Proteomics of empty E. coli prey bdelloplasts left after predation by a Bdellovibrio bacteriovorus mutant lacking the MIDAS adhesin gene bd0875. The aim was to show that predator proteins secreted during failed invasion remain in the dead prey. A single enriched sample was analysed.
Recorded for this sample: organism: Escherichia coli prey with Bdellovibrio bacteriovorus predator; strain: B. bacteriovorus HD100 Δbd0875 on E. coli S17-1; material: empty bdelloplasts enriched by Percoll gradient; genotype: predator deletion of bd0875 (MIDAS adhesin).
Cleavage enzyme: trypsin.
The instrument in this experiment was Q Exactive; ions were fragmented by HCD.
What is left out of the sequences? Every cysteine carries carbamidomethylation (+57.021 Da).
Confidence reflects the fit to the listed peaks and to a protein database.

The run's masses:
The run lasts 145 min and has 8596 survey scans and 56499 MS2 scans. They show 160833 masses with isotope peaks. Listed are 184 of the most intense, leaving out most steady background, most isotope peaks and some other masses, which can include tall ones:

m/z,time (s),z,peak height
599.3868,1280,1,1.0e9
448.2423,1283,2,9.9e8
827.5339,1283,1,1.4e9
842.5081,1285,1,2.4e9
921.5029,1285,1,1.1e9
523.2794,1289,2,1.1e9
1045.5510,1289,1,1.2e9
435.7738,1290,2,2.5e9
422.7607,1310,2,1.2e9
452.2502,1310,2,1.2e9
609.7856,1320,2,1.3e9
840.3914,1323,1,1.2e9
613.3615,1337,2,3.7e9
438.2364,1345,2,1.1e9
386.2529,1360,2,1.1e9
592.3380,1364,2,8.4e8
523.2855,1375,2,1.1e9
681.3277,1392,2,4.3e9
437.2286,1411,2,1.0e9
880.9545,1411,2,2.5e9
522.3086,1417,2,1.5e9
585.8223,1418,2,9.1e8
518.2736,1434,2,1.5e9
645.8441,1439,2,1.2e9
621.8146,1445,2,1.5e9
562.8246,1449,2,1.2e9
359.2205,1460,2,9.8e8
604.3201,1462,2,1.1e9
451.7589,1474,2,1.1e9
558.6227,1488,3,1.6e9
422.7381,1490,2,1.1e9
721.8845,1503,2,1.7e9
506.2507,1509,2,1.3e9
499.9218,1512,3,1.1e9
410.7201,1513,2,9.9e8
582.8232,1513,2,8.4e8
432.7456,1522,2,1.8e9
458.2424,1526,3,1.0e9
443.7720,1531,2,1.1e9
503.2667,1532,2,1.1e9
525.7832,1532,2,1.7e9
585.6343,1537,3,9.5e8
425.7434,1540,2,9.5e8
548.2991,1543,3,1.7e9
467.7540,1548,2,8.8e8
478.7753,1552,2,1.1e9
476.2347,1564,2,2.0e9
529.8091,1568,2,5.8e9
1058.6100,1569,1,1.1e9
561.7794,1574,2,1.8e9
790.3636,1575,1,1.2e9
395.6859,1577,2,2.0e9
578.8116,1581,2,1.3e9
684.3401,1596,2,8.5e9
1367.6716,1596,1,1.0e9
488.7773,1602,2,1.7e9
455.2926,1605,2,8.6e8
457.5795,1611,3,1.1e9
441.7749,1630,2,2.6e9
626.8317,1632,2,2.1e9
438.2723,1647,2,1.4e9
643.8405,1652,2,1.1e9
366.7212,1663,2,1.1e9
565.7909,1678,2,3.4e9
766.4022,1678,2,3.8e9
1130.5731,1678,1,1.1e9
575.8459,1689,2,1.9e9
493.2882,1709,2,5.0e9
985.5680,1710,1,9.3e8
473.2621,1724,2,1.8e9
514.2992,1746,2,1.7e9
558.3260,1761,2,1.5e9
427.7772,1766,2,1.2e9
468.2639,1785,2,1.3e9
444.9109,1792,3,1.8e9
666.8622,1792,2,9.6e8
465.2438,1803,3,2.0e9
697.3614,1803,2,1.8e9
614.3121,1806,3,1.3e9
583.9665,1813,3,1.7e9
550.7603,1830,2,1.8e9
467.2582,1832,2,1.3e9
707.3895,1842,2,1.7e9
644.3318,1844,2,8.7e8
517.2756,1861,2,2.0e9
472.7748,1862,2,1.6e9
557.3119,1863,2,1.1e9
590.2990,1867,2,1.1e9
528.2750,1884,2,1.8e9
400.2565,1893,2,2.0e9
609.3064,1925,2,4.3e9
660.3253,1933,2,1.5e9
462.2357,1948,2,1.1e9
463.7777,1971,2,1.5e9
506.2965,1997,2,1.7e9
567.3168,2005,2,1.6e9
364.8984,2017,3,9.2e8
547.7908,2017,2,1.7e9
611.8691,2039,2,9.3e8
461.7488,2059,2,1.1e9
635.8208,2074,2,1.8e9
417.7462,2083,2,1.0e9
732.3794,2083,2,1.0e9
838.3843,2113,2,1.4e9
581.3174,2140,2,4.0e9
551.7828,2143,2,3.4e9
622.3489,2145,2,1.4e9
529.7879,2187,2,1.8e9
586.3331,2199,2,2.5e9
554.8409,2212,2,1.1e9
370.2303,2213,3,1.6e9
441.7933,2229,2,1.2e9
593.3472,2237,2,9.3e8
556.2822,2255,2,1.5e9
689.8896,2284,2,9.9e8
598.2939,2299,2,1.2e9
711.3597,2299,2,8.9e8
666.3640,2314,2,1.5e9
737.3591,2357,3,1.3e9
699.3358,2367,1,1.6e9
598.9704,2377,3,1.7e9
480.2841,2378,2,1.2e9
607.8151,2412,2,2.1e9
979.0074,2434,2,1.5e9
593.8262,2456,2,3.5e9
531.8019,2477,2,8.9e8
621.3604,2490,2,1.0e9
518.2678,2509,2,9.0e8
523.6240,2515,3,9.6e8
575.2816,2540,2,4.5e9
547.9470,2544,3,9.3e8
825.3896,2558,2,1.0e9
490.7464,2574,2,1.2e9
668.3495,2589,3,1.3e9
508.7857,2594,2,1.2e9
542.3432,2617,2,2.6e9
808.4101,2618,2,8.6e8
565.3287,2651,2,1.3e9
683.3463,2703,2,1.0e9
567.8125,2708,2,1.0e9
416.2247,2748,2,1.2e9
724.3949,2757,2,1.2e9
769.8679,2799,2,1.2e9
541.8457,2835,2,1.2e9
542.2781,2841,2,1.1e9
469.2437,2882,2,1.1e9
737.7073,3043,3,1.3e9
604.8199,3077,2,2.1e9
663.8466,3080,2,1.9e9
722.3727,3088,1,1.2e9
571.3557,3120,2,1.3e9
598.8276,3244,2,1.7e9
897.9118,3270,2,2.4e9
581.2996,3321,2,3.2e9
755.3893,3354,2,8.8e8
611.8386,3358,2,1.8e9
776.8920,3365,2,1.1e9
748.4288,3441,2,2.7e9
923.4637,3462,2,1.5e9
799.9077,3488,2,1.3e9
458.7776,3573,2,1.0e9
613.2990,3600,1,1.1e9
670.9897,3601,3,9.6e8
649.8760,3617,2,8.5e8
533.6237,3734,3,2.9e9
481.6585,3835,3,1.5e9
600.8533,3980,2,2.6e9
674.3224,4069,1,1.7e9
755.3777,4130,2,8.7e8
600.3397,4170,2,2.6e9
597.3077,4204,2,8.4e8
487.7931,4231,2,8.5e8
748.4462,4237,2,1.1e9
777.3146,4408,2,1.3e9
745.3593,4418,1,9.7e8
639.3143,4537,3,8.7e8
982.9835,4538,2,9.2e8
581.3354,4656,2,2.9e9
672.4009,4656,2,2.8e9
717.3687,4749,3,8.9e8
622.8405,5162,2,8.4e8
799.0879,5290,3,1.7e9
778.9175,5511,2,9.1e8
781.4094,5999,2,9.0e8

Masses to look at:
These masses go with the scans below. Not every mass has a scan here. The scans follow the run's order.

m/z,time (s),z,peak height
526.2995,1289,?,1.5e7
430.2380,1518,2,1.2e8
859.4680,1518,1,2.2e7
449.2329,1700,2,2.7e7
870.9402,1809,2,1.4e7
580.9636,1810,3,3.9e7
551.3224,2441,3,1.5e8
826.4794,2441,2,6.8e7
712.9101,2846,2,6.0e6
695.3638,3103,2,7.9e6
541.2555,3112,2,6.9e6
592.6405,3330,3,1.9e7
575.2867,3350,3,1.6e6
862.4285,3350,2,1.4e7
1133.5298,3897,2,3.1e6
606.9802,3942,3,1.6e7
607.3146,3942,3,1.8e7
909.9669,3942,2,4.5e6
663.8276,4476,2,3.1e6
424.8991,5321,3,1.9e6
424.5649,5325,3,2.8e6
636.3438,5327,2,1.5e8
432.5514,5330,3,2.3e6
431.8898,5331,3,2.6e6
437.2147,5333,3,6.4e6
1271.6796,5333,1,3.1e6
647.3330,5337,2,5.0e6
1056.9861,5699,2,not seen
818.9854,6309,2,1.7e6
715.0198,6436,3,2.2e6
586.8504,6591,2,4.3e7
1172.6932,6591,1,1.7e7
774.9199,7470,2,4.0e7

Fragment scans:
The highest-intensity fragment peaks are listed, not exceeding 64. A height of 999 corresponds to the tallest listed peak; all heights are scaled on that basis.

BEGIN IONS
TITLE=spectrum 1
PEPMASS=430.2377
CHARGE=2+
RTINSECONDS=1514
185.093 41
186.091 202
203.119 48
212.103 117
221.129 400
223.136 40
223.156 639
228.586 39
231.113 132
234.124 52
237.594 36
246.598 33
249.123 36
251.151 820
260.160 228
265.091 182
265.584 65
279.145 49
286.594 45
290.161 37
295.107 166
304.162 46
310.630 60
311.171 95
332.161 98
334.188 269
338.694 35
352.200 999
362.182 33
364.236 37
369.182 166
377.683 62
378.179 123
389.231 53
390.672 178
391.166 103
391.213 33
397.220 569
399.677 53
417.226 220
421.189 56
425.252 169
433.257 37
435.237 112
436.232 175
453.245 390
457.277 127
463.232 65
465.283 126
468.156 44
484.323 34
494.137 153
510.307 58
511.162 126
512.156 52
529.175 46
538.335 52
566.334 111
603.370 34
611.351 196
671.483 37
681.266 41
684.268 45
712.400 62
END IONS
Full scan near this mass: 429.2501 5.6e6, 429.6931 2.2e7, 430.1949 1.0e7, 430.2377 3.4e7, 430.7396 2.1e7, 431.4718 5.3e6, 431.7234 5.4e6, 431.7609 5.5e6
Proposed peptide: FTTIHIQ, almost certain, 98%
Assigned peaks: y2 = 260.160, y3 = 397.220, y4 = 510.307, y5 = 611.351, y6 = 712.400, b2 = 249.123, b2-H2O = 231.113, b3-H2O = 332.161, a2 = 221.129

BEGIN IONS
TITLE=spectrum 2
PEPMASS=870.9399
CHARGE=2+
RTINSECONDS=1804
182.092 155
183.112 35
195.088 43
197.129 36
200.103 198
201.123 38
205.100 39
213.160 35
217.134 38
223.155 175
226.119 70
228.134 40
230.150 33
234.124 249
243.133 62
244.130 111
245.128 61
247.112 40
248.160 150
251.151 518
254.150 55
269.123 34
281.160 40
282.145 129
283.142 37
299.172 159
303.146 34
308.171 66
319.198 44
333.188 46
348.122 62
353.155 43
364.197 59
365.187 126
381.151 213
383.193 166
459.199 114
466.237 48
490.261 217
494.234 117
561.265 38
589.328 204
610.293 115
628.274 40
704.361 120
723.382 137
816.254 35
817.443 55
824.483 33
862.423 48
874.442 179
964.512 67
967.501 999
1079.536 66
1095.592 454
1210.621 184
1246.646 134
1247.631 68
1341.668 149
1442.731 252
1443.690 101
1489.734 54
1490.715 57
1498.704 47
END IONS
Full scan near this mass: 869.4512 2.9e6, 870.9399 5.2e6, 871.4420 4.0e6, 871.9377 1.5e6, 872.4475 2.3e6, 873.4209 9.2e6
Proposed peptide: QAVTMDKPFLNAYSR, almost certain, 98%
Assigned peaks: y5 = 610.293, y6 = 723.382, y8 = 967.501, y9 = 1095.592, y10 = 1210.621, y11 = 1341.668, y12 = 1442.731, b2 = 200.103, b3 = 299.172, y2-NH3 = 245.128, b2-H2O = 182.092, b3-H2O = 281.160, b3-NH3 = 282.145, b4-NH3 = 383.193, b6-H2O = 628.274, parent-NH3^2+ = 862.423, int(VT-H2O) = 183.112, int(VT) = 201.123, int(LN) = 228.134, int(DK) = 244.130, int(TMD) = 348.122

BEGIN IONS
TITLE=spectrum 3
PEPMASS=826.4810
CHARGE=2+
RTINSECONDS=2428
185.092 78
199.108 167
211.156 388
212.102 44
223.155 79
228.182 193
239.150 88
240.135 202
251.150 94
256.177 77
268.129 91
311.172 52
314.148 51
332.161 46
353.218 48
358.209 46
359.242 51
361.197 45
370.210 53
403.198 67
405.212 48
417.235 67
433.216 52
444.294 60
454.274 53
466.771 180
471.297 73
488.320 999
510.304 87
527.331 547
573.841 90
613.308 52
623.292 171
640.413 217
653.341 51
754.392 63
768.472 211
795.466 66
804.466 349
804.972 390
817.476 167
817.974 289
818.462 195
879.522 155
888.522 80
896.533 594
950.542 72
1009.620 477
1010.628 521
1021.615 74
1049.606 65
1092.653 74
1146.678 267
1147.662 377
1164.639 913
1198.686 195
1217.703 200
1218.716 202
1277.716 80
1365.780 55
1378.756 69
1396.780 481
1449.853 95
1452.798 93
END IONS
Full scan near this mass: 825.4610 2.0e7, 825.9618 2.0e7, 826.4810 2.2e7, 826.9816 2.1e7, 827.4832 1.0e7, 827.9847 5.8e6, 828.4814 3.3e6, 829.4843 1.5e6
Proposed peptide: RVPTPNVSVVDLTVR, almost certain, 98%
Assigned peaks: y4 = 488.320, y8 = 888.522, y11 = 1198.686, y13 = 1396.780, b2 = 256.177, b4 = 454.274, b9 = 950.542, b10 = 1049.606, b11 = 1164.639, b12 = 1277.716, b13 = 1378.756, y3-NH3 = 358.209, y4-NH3 = 471.297, b2-NH3 = 239.150, b8-H2O^2+ = 417.235, b9-H2O^2+ = 466.771, a2 = 228.182, a10 = 1021.615, parent-H2O^2+ = 817.476, parent-NH3^2+ = 817.974, int(PNV) = 311.172

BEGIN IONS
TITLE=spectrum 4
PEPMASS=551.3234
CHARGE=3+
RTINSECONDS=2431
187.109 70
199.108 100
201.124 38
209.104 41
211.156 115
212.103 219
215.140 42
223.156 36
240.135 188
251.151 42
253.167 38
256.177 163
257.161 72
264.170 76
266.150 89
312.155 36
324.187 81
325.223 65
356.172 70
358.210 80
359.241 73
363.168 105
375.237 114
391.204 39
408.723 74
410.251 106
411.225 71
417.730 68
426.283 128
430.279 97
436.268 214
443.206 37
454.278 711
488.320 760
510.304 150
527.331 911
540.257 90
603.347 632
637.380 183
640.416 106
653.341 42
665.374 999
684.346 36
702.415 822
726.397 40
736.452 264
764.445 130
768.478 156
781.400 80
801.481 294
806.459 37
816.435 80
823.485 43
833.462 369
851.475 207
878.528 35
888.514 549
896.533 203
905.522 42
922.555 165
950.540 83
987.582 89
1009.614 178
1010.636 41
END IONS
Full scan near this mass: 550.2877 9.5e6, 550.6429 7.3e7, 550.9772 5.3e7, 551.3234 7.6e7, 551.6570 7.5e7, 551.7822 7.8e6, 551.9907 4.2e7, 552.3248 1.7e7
Same neutral mass as scan 3, at another charge and at about the same time. Shared peaks include that scan's b2, b4, b9, y4 and y8.
Proposed peptide: RVPTPNVSVVDLTVR, almost certain, 99%
Assigned peaks: y3 = 375.237, y4 = 488.320, y5 = 603.347, y6 = 702.415, y7 = 801.481, y8 = 888.514, y9 = 987.582, b2 = 256.177, b4 = 454.278, b6 = 665.374, b7 = 764.445, b8 = 851.475, b9 = 950.540, y2-NH3 = 257.161, y3-NH3 = 358.210, b4-H2O = 436.268, b6-H2O^2+ = 324.187, b8-H2O = 833.462, b8-NH3^2+ = 417.730, a4 = 426.283, a6 = 637.380, a7 = 736.452, a8 = 823.485, a9 = 922.555, int(VS) = 187.109, int(PT) = 199.108, int(TV) = 201.124, int(PN) = 212.103, int(LT) = 215.140

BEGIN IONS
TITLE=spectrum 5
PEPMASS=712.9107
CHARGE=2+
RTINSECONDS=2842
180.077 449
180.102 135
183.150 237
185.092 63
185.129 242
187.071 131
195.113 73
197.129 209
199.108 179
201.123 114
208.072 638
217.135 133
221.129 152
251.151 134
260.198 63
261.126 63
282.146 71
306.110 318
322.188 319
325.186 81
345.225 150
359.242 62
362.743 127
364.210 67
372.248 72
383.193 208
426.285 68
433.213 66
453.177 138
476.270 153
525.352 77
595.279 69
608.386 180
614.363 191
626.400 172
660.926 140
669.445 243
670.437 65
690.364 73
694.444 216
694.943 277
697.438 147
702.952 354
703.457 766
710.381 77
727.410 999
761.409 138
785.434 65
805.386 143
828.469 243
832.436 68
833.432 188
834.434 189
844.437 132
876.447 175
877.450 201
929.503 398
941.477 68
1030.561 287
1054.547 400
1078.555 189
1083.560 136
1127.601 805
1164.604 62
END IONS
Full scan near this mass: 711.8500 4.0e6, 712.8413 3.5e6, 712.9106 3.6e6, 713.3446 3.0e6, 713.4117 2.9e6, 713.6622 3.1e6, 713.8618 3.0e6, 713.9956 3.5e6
Proposed peptide: ALIPTTTPGVEIGR, almost certain, 99%
Assigned peaks: y3 = 345.225, y7 = 727.410, y7^2+ = 364.210, y8 = 828.469, y9 = 929.503, y10 = 1030.561, y11 = 1127.601, b2 = 185.129, y7-NH3 = 710.381, int(PGVE) = 383.193

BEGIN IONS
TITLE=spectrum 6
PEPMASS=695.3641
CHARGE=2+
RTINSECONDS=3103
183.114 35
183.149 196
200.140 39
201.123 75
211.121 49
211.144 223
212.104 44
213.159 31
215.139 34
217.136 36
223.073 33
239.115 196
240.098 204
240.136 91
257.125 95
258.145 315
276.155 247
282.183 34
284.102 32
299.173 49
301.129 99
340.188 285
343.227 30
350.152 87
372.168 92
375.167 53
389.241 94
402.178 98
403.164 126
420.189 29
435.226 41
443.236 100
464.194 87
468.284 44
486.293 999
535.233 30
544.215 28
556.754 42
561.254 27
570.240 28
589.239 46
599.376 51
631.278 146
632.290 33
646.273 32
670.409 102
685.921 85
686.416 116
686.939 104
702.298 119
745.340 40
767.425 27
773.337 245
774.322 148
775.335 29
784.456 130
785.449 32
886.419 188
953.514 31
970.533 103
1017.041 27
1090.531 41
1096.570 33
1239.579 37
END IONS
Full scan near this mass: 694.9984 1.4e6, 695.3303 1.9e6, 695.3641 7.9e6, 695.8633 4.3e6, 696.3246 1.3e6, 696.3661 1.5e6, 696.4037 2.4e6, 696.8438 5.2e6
Proposed peptide: QQYWNALPLEK, almost certain, 99%
Assigned peaks: y2 = 276.155, y3 = 389.241, y4 = 486.293, y5 = 599.376, y6 = 670.409, y7 = 784.456, y8 = 970.533, b2 = 257.125, b3 = 420.189, y2-H2O = 258.145, y4-H2O = 468.284, y7-NH3 = 767.425, y8-NH3 = 953.514, b2-H2O = 239.115, b2-NH3 = 240.098, b3-H2O = 402.178, b3-NH3 = 403.164, b4-NH3 = 589.239, b5-H2O = 702.298, b6-H2O = 773.337, b6-NH3 = 774.322, b7-H2O = 886.419, b9-H2O = 1096.570, int(LP-CO) = 183.149, int(LP) = 211.144, int(ALP) = 282.183, int(NAL) = 299.173, int(WN) = 301.129, int(PLE) = 340.188, int(YW) = 350.152, int(WNA) = 372.168, int(YWN) = 464.194, int(YWNA) = 535.233

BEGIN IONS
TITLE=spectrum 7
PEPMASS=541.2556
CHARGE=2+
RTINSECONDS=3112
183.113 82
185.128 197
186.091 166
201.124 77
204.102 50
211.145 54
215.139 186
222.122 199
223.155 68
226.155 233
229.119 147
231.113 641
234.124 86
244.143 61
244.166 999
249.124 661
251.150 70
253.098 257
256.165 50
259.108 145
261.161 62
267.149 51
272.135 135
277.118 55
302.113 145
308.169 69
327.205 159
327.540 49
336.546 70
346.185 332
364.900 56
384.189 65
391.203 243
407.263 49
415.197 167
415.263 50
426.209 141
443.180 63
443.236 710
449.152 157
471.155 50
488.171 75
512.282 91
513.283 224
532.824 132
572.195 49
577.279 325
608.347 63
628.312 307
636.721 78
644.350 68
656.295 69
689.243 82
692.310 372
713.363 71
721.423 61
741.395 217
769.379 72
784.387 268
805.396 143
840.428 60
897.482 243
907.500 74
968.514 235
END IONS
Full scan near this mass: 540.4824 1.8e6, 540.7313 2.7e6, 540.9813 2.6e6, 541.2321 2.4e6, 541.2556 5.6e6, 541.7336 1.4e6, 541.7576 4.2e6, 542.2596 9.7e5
Proposed peptide: EFLDWM(ox)PK, almost certain, 99%
Assigned peaks: y2 = 244.166, y3 = 391.203, y4 = 577.279, y5 = 692.310, y6 = 805.396, b2 = 277.118, y2-H2O = 226.155, y3-CH4SO = 327.205, y4-CH4SO = 513.283, y5-CH4SO = 628.312, y6-CH4SO = 741.395, b2-H2O = 259.108, a2 = 249.124, int(LDW) = 415.197, int(DWM(ox)) = 449.152

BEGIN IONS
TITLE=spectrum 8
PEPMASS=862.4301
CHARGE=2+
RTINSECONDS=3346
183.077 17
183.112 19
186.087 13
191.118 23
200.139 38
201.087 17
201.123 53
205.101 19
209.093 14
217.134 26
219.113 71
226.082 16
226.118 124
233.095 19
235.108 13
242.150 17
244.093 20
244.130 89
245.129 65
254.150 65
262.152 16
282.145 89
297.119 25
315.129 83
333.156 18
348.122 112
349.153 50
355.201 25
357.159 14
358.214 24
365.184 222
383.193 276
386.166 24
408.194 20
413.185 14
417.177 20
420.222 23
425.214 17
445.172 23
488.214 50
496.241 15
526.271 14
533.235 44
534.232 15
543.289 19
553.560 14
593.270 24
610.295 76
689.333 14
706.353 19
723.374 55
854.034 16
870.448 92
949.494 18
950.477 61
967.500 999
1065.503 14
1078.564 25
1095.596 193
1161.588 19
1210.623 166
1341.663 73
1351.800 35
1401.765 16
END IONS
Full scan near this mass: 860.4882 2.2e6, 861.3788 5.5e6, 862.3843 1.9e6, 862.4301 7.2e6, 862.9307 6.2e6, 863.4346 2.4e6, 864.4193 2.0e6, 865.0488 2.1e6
Against scan 2, this peptide measures about 17.02 Da lighter. Recurring here: that scan's y5, y6, y8, y9, y10 and y11. Shifted by that mass: that scan's b3 to 282.145.
Proposed peptide: (pyro)-QAVTMDKPFLNAYSR, almost certain, 99%
Assigned peaks: y2 = 262.152, y3 = 425.214, y5 = 610.295, y6 = 723.374, y7 = 870.448, y8 = 967.500, y9 = 1095.596, y10 = 1210.623, y11 = 1341.663, b2 = 183.077, b3 = 282.145, b4 = 383.193, y5-NH3 = 593.270, y6-NH3 = 706.353, y8-H2O = 949.494, y8-NH3 = 950.477, y9-NH3 = 1078.564, b4-H2O = 365.184, a3 = 254.150, a4 = 355.201, int(VT-H2O) = 183.112, int(NA) = 186.087, int(VT) = 201.123, int(TM-CO) = 205.101, int(PF-CO) = 217.134, int(TM) = 233.095, int(AY) = 235.108, int(DK) = 244.130, int(PF) = 245.129, int(TMD) = 348.122, int(NAY) = 349.153, int(PFL) = 358.214, int(PFLNA) = 543.289

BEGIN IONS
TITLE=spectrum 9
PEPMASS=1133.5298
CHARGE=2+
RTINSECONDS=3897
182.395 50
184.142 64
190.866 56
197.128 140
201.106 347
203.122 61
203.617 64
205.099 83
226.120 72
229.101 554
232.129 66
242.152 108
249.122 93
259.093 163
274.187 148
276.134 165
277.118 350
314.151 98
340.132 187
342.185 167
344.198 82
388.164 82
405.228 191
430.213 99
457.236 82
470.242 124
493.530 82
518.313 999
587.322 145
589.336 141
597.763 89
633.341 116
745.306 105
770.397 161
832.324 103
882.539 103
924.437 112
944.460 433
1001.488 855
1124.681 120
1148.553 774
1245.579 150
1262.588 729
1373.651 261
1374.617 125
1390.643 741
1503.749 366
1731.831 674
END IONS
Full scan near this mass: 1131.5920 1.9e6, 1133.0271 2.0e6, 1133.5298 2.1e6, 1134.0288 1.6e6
Proposed peptide: AGFEEPMLQNFGSSHDIMVR at M+1, almost certain, 99%
Assigned peaks: y2 = 274.187, y3 = 405.228, y4 = 518.313, y5 = 633.341, y6 = 770.397, y8 = 944.460, y9 = 1001.488, y10 = 1148.553, y11 = 1262.588, y12 = 1390.643, y13 = 1503.749, y15 = 1731.831, b3 = 276.134, y11-NH3 = 1245.579, int(PM-CO) = 201.106, int(GF) = 205.099, int(PM) = 229.101, int(LQ) = 242.152, int(FE-CO) = 249.122, int(EE) = 259.093, int(FE) = 277.118, int(PML) = 342.185, int(IMV) = 344.198, int(PMLQ) = 470.242

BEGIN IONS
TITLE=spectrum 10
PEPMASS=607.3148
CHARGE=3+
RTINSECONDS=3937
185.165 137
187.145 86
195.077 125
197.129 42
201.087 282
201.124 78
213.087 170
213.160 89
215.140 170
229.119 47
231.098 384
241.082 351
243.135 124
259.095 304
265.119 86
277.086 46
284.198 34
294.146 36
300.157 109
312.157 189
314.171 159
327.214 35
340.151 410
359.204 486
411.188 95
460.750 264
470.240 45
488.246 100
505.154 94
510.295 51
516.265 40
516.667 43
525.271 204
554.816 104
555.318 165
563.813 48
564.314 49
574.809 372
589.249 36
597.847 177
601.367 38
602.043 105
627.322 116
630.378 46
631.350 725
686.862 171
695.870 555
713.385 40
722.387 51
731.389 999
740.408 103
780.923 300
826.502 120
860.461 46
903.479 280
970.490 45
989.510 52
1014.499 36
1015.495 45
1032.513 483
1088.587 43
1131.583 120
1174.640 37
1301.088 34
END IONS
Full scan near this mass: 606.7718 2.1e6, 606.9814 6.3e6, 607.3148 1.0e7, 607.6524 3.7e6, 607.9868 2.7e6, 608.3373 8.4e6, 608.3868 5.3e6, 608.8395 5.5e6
Proposed peptide: EEVAELVEYLREPSR at M+1, almost certain, 99%
Assigned peaks: y3 = 359.204, y4 = 488.246, y7^2+ = 460.750, y8^2+ = 525.271, y9^2+ = 574.809, y10^2+ = 631.350, y11^2+ = 695.870, y12^2+ = 731.389, y13^2+ = 780.923, b2 = 259.095, y4-H2O = 470.240, y5-NH3 = 627.322, y6-NH3 = 740.408, y8-NH3 = 1032.513, y8-H2O^2+ = 516.265, y9-NH3 = 1131.583, y11-H2O^2+ = 686.862, y12-H2O^2+ = 722.387, b2-H2O = 241.082, b3-H2O = 340.151, b4-H2O = 411.188, a2 = 231.098, int(LV-CO) = 185.165, int(AE) = 201.087, int(EV-CO) = 201.124, int(LV) = 213.160, int(EL-CO) = 215.140, int(EV) = 229.119, int(EL) = 243.135, int(EVA) = 300.157, int(AEL) = 314.171

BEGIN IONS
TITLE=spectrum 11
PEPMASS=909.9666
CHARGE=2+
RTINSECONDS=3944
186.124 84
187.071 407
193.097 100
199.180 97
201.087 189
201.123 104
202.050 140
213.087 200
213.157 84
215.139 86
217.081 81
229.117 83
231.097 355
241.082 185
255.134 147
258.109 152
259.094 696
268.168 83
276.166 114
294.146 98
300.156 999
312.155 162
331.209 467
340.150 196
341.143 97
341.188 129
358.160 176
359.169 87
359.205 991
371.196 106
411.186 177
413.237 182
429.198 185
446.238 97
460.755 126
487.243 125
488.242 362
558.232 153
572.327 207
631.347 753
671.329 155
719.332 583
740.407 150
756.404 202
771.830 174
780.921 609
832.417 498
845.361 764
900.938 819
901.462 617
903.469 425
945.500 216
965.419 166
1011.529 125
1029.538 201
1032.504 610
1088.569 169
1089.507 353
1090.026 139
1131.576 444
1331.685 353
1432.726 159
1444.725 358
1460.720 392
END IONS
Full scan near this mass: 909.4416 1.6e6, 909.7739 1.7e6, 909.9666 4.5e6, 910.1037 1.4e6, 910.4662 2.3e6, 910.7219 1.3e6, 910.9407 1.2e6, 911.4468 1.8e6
Proposed peptide: EEVAELVEYLREPSR, almost certain, 99%
Assigned peaks: y3 = 359.205, y4 = 488.242, y7^2+ = 460.755, y10^2+ = 631.347, y13^2+ = 780.921, b2 = 259.094, b3 = 358.160, b4 = 429.198, b5 = 558.232, b6 = 671.329, b11 = 1331.685, b12 = 1460.720, y3-H2O = 341.188, y6-NH3 = 740.407, y7-NH3 = 903.469, y8-NH3 = 1032.504, y9-NH3 = 1131.576, y12-NH3 = 1444.725, b2-H2O = 241.082, b3-H2O = 340.150, b4-H2O = 411.186, a2 = 231.097, a12 = 1432.726, parent-NH3^2+ = 901.462, int(AE) = 201.087, int(EV-CO) = 201.123, int(EV) = 229.117, int(EVA) = 300.156, int(VAEL) = 413.237

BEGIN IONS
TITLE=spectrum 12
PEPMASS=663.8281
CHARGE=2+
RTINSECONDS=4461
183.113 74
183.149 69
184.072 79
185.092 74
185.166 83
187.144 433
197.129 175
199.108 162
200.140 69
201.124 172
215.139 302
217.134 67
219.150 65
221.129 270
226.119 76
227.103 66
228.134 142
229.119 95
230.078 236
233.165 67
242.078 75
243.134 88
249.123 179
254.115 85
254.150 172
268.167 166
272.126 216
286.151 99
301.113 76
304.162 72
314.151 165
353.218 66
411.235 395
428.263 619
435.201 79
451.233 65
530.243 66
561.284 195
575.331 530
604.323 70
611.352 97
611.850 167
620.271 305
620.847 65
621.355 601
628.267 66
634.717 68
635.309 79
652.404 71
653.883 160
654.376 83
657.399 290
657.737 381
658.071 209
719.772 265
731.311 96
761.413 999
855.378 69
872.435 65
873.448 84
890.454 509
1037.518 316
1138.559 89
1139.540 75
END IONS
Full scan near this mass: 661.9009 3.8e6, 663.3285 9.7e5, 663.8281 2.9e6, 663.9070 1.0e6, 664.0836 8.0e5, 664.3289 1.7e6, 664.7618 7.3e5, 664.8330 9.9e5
Proposed peptide: TSTFEWFPGVR, almost certain, 99%
Assigned peaks: y4 = 428.263, y5 = 575.331, y6 = 761.413, y7 = 890.454, y8 = 1037.518, y4-NH3 = 411.235, y7-H2O = 872.435, b3-H2O = 272.126, int(PGV) = 254.150

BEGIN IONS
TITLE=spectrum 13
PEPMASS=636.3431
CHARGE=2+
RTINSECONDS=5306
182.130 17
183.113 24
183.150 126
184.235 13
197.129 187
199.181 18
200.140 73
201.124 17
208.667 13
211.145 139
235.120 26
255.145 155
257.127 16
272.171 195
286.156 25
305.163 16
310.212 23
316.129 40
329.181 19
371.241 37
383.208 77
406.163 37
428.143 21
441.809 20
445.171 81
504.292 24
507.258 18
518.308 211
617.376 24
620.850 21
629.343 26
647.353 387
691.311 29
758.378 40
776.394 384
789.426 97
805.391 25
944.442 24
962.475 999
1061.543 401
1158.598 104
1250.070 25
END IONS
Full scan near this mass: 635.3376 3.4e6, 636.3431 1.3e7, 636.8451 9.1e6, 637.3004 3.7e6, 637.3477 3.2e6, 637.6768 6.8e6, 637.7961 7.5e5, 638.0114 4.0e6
Proposed peptide: IPVWEEFVPR, almost certain, 99%
Assigned peaks: y2 = 272.171, y3 = 371.241, y4 = 518.308, y5 = 647.353, y6 = 776.394, y7 = 962.475, y8 = 1061.543, y9 = 1158.598, b2 = 211.145, b3 = 310.212, y2-NH3 = 255.145, y5-H2O = 629.343, y6-H2O = 758.378, a2 = 183.150, int(PV) = 197.129, int(VW) = 286.156, int(WE) = 316.129, int(PVW) = 383.208, int(EEF) = 406.163, int(WEE) = 445.171

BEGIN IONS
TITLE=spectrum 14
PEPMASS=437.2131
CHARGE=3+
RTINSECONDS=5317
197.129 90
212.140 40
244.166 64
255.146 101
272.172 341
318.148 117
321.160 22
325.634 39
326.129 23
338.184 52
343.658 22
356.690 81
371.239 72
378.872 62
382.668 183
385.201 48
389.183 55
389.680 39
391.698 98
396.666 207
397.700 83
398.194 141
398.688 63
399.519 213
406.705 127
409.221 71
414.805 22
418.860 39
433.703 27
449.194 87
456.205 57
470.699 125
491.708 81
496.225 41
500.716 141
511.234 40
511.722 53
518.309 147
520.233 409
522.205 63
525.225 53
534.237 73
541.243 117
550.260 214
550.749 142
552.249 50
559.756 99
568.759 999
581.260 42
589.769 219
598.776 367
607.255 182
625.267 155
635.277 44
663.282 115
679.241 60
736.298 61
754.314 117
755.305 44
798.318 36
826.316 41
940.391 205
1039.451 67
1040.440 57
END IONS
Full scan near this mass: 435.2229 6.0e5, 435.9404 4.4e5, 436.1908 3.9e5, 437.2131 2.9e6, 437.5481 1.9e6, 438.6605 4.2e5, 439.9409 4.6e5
Relative to scan 13, the neutral mass is about 37.95 Da heavier. The peaks in common include that scan's y2, y3 and y4.
Proposed peptide: IPVWEEFVPR with a calcium ion in place of two protons (+37.947 Da) (unlocalised), highly likely, 90%
Assigned peaks: y2 = 272.172, y3 = 371.239, y4 = 518.309, y7^2+ = 500.716, y9^2+ = 598.776, y9^3+ = 399.519, b5 = 663.282, y2-NH3 = 255.146, y7-H2O^2+ = 491.708, y8-H2O^2+ = 541.243, y9-H2O^2+ = 589.769, int(PVWE(ca)E) = 679.241, int(PVWE(ca)EF) = 826.316

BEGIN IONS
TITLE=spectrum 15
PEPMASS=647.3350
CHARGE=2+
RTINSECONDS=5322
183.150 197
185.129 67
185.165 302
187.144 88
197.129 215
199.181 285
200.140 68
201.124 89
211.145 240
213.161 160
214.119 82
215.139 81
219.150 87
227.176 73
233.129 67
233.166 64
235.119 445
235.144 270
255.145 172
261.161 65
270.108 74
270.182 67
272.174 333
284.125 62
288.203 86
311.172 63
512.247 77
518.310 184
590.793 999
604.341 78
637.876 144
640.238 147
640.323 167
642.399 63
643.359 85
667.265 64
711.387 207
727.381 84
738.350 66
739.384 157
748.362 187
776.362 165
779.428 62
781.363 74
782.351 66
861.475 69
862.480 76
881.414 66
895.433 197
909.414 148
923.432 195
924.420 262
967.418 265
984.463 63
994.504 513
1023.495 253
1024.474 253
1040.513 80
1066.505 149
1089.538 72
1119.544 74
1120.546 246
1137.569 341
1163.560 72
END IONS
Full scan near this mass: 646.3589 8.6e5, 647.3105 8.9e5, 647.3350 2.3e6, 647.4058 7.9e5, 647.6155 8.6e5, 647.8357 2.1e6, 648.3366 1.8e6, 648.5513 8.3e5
Relative to scan 13, the neutral mass is about 21.98 Da heavier. Recurring here: scan 13's b2, y2 and y4. Shifted by that mass: that scan's y7 to 984.463.
Proposed peptide: IPVWEEFVPR with a sodium ion in place of a proton (+21.982 Da); the site is not settled, highly likely, 90%
Assigned peaks: y2 = 272.174, y4 = 518.310, y7 = 984.463, y9^2+ = 590.793, b2 = 211.145, b6 = 776.362, b7 = 923.432, b9 = 1119.544, y2-NH3 = 255.145, y8-NH3 = 1066.505, y9-NH3 = 1163.560, a2 = 183.150, a6 = 748.362, a7 = 895.433

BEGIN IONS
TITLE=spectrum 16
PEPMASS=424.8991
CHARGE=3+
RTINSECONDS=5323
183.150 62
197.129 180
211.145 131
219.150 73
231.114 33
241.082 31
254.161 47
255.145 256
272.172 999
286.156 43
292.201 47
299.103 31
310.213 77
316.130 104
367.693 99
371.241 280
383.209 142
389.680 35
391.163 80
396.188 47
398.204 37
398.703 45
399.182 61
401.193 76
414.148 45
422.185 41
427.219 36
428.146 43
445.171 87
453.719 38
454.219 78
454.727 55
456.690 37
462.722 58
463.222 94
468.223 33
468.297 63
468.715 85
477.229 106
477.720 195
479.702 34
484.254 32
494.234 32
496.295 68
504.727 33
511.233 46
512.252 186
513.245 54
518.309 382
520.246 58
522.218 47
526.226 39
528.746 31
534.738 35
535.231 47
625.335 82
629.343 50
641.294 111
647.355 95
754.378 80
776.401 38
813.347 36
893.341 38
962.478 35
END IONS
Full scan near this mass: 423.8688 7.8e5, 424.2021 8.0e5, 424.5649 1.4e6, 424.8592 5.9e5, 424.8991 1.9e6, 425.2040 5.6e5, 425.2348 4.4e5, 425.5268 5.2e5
Proposed peptide: IPVWEEFVPR at M+1, almost certain, 99%
Assigned peaks: y2 = 272.172, y3 = 371.241, y4 = 518.309, y5 = 647.355, y6 = 776.401, y7 = 962.478, b2 = 211.145, b3 = 310.213, b4 = 496.295, b5 = 625.335, b6 = 754.378, y2-H2O = 254.161, y2-NH3 = 255.145, y5-H2O = 629.343, b3-H2O = 292.201, a2 = 183.150, a4 = 468.297, int(PV) = 197.129, int(VW) = 286.156, int(WE) = 316.130, int(PVW) = 383.209, int(WEE) = 445.171, int(PVWE) = 512.252, int(PVWEE) = 641.294

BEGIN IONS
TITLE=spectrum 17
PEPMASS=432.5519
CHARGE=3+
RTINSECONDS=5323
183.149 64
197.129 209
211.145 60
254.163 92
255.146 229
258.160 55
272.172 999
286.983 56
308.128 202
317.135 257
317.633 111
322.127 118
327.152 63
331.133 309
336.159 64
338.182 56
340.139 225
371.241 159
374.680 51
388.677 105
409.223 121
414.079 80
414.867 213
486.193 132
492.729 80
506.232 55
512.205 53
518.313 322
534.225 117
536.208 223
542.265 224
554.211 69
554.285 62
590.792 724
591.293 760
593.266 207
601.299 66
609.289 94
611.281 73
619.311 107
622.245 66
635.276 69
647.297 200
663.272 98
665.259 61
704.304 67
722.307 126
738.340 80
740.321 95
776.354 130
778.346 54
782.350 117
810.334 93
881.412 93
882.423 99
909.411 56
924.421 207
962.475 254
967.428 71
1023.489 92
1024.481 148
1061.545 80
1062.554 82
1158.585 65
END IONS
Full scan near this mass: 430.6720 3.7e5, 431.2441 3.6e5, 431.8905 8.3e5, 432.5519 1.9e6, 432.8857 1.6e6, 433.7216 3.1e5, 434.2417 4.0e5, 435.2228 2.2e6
Relative to scan 13, the neutral mass is about 23.96 Da heavier. Shared peaks include that scan's b2, y2, y3 and y4.
Proposed peptide: IPVWEEFVPR with an aluminium ion in place of three protons (+23.958 Da) (unlocalised), highly likely, 90%
Assigned peaks: y2 = 272.172, y3 = 371.241, y4 = 518.313, y5^2+ = 336.159, b2 = 211.145, b8 = 1024.481, y2-H2O = 254.163, y2-NH3 = 255.146, y5-H2O^2+ = 327.152, y6-H2O = 782.350, a2 = 183.149

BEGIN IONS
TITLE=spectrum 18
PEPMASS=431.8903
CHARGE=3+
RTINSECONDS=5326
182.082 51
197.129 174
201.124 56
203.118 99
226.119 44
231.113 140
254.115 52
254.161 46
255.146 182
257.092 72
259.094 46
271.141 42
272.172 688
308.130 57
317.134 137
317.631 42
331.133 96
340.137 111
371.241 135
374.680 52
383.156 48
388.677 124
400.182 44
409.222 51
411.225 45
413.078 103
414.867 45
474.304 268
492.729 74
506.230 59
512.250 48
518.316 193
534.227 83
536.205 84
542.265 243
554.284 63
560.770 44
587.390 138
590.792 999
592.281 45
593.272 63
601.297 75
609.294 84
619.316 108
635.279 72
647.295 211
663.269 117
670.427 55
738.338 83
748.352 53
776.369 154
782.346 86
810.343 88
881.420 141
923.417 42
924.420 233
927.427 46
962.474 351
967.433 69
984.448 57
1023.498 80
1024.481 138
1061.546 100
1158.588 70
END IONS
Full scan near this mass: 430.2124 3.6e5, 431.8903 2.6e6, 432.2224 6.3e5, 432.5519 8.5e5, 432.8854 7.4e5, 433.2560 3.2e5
Same neutral mass as scan 15, at another charge and at about the same time. The peaks in common include scan 15's b6, b7, y2, y4, y7 and y9^2+.
Proposed peptide: IPVWEEFVPR + a sodium ion in place of a proton (+21.982 Da) (site open), highly likely, 90%
Assigned peaks: y2 = 272.172, y3 = 371.241, y4 = 518.316, y7 = 984.448, y7^2+ = 492.729, y8^2+ = 542.265, y9^2+ = 590.792, b6 = 776.369, b7 = 923.417, y2-H2O = 254.161, y2-NH3 = 255.146, y7-NH3 = 967.433, int(PVWE(na)EF) = 810.343

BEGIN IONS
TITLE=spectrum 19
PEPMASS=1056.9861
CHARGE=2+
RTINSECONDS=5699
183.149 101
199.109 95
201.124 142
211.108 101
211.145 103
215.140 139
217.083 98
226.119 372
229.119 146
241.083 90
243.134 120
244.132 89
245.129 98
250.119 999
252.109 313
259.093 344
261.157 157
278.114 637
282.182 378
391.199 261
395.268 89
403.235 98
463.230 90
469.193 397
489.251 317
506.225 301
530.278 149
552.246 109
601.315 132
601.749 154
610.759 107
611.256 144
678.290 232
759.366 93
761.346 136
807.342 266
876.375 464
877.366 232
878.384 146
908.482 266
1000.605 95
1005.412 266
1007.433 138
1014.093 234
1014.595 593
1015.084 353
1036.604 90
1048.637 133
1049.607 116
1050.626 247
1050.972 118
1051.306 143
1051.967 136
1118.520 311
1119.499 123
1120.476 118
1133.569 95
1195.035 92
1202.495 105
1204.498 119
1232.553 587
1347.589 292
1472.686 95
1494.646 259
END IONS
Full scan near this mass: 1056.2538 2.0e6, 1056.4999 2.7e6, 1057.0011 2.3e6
Proposed peptide: NYIDIFDGGPTLECDIDR, almost certain, 99%
Assigned peaks: y3 = 403.235, y5 = 678.290, y6 = 807.342, y9 = 1118.520, y11 = 1232.553, y12 = 1347.589, y13 = 1494.646, b2 = 278.114, b3 = 391.199, b4 = 506.225, a2 = 250.119

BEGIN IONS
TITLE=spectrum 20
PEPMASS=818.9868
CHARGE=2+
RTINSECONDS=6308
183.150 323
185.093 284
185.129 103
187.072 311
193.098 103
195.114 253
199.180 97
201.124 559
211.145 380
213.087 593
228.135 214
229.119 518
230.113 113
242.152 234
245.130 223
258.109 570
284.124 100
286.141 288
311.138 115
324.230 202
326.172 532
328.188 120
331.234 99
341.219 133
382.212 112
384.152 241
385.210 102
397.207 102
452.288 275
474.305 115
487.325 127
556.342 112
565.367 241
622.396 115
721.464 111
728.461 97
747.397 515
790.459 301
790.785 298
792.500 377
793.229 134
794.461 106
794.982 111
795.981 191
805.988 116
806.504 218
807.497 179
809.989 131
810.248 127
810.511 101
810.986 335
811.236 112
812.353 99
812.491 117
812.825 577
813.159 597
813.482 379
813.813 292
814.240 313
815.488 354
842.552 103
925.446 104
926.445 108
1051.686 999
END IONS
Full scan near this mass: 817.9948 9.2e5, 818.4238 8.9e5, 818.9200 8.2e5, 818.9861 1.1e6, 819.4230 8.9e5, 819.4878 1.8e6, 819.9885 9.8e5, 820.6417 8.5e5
Proposed peptide: ADAASGLPLLQLGVALK, highly likely, 90%
Assigned peaks: y3 = 331.234, y5 = 487.325, y7 = 728.461, y10 = 1051.686, b2 = 187.072, b3 = 258.109, b4-H2O = 311.138, a3 = 230.113, parent-H2O^2+ = 809.989

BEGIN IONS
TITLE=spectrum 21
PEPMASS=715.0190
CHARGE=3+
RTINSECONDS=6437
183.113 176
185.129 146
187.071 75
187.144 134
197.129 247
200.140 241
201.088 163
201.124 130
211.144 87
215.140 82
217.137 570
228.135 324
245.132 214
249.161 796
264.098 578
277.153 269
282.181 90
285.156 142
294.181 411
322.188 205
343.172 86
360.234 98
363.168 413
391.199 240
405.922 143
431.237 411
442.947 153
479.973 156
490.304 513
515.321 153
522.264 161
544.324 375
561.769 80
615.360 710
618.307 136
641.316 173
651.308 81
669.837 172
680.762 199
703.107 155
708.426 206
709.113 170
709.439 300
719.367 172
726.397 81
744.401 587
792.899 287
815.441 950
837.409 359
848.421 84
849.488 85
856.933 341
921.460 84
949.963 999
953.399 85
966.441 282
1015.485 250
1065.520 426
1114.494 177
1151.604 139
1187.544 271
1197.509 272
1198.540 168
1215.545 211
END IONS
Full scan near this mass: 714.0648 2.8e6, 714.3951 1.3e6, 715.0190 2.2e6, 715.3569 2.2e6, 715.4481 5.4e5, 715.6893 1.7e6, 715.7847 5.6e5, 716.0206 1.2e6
Proposed peptide: LMGEQFVTGETIAEALANAR and a sodium ion in place of a proton (+21.982 Da), position not fixed by the fragments, highly likely, 90%
Assigned peaks: y4 = 431.237, y5 = 544.324, y6 = 615.360, y7 = 744.401, y8 = 815.441, y13^2+ = 669.837, y14^2+ = 719.367, y15^2+ = 792.899, y16^2+ = 856.933, y17^2+ = 921.460, y18^2+ = 949.963, y19^2+ = 1015.485, b2 = 245.132, b10 = 1114.494, b11 = 1215.545, y3-NH3 = 343.172, y7-H2O = 726.397, y16-NH3^2+ = 848.421, b11-H2O = 1197.509, a2 = 217.137, a11 = 1187.544, int(VT-H2O) = 183.113, int(IA) = 185.129, int(GE) = 187.071, int(TI-CO) = 187.144, int(TI-H2O) = 197.129, int(AE) = 201.088, int(VT) = 201.124, int(TI) = 215.140

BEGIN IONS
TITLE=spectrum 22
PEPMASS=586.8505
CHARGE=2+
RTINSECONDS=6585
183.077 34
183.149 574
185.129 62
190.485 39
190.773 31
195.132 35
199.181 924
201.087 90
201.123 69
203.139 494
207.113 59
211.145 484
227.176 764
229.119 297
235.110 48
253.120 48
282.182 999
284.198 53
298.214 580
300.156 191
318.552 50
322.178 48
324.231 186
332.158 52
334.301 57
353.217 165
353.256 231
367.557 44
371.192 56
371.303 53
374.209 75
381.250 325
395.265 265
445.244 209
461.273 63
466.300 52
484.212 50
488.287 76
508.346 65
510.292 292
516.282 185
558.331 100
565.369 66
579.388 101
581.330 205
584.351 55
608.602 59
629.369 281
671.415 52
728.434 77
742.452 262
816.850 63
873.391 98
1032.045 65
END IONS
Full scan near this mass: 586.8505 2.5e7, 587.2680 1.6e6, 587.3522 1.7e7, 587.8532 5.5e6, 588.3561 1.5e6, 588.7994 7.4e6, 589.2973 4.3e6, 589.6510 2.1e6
Proposed peptide: LIAYPIAVEAL, almost certain, 99%
Assigned peaks: y2 = 203.139, b2 = 227.176, b3 = 298.214, b4 = 461.273, b5 = 558.331, b6 = 671.415, b7 = 742.452, y2-H2O = 185.129, a2 = 199.181, int(PIA) = 282.182, int(IAV) = 284.198, int(AVE) = 300.156, int(AVEA) = 371.192, int(YPI) = 374.209, int(PIAV) = 381.250, int(IAYP) = 445.244, int(PIAVE) = 510.292, int(PIAVEA) = 581.330

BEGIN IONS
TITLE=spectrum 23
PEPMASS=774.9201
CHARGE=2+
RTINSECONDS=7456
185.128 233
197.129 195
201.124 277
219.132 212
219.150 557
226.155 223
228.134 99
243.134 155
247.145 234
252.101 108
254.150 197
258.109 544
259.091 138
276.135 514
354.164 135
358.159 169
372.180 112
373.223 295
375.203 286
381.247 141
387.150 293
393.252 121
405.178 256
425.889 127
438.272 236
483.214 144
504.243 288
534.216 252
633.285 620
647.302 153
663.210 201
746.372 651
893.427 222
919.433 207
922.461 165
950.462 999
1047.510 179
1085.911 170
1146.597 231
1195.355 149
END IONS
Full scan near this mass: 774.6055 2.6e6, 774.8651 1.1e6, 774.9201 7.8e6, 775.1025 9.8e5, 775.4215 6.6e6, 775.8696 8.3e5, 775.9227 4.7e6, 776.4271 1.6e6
Proposed peptide: VFQEEIFGPVLAVT, almost certain, 99%
Assigned peaks: y2 = 219.132, b2 = 247.145, b3 = 375.203, b4 = 504.243, b5 = 633.285, b6 = 746.372, b7 = 893.427, b8 = 950.462, b9 = 1047.510, b10 = 1146.597, y2-H2O = 201.124, a2 = 219.150, a8 = 922.461, int(LA) = 185.128, int(PV) = 197.129, int(EI) = 243.134, int(GPV) = 254.150, int(QE) = 258.109, int(EE) = 259.091, int(FQ) = 276.135, int(PVLA) = 381.247, int(QEE) = 387.150, int(FQE) = 405.178, int(FQEE) = 534.216

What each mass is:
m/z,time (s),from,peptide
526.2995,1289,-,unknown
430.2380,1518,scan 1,FTTIHIQ
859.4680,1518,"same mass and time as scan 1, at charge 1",FTTIHIQ
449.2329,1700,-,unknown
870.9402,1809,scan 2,QAVTMDKPFLNAYSR
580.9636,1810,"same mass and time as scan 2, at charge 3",QAVTMDKPFLNAYSR
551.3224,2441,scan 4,RVPTPNVSVVDLTVR
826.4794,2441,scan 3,RVPTPNVSVVDLTVR
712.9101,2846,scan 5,ALIPTTTPGVEIGR
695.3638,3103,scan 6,QQYWNALPLEK
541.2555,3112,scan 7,EFLDWM(ox)PK
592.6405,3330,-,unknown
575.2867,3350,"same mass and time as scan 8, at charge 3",(pyro)-QAVTMDKPFLNAYSR
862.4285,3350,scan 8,(pyro)-QAVTMDKPFLNAYSR
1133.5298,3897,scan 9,AGFEEPMLQNFGSSHDIMVR at M+1
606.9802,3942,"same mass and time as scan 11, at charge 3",EEVAELVEYLREPSR
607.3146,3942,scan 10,EEVAELVEYLREPSR at M+1
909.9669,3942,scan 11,EEVAELVEYLREPSR
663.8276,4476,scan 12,TSTFEWFPGVR
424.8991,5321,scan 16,IPVWEEFVPR at M+1
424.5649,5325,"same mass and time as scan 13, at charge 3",IPVWEEFVPR
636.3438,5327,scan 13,IPVWEEFVPR
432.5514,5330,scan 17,"IPVWEEFVPR plus an aluminium ion in place of three protons (+23.958 Da), site not determined"
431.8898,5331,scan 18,IPVWEEFVPR with a sodium ion in place of a proton (+21.982 Da); the site is not settled
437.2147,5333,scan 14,IPVWEEFVPR + a calcium ion in place of two protons (+37.947 Da) (site open)
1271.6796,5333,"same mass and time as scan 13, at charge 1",IPVWEEFVPR
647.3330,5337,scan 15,"IPVWEEFVPR plus a sodium ion in place of a proton (+21.982 Da), site not determined"
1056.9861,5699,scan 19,NYIDIFDGGPTLECDIDR
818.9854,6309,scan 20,ADAASGLPLLQLGVALK
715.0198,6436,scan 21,LMGEQFVTGETIAEALANAR with a sodium ion in place of a proton (+21.982 Da) (unlocalised)
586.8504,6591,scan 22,LIAYPIAVEAL
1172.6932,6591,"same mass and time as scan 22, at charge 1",LIAYPIAVEAL
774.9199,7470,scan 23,VFQEEIFGPVLAVT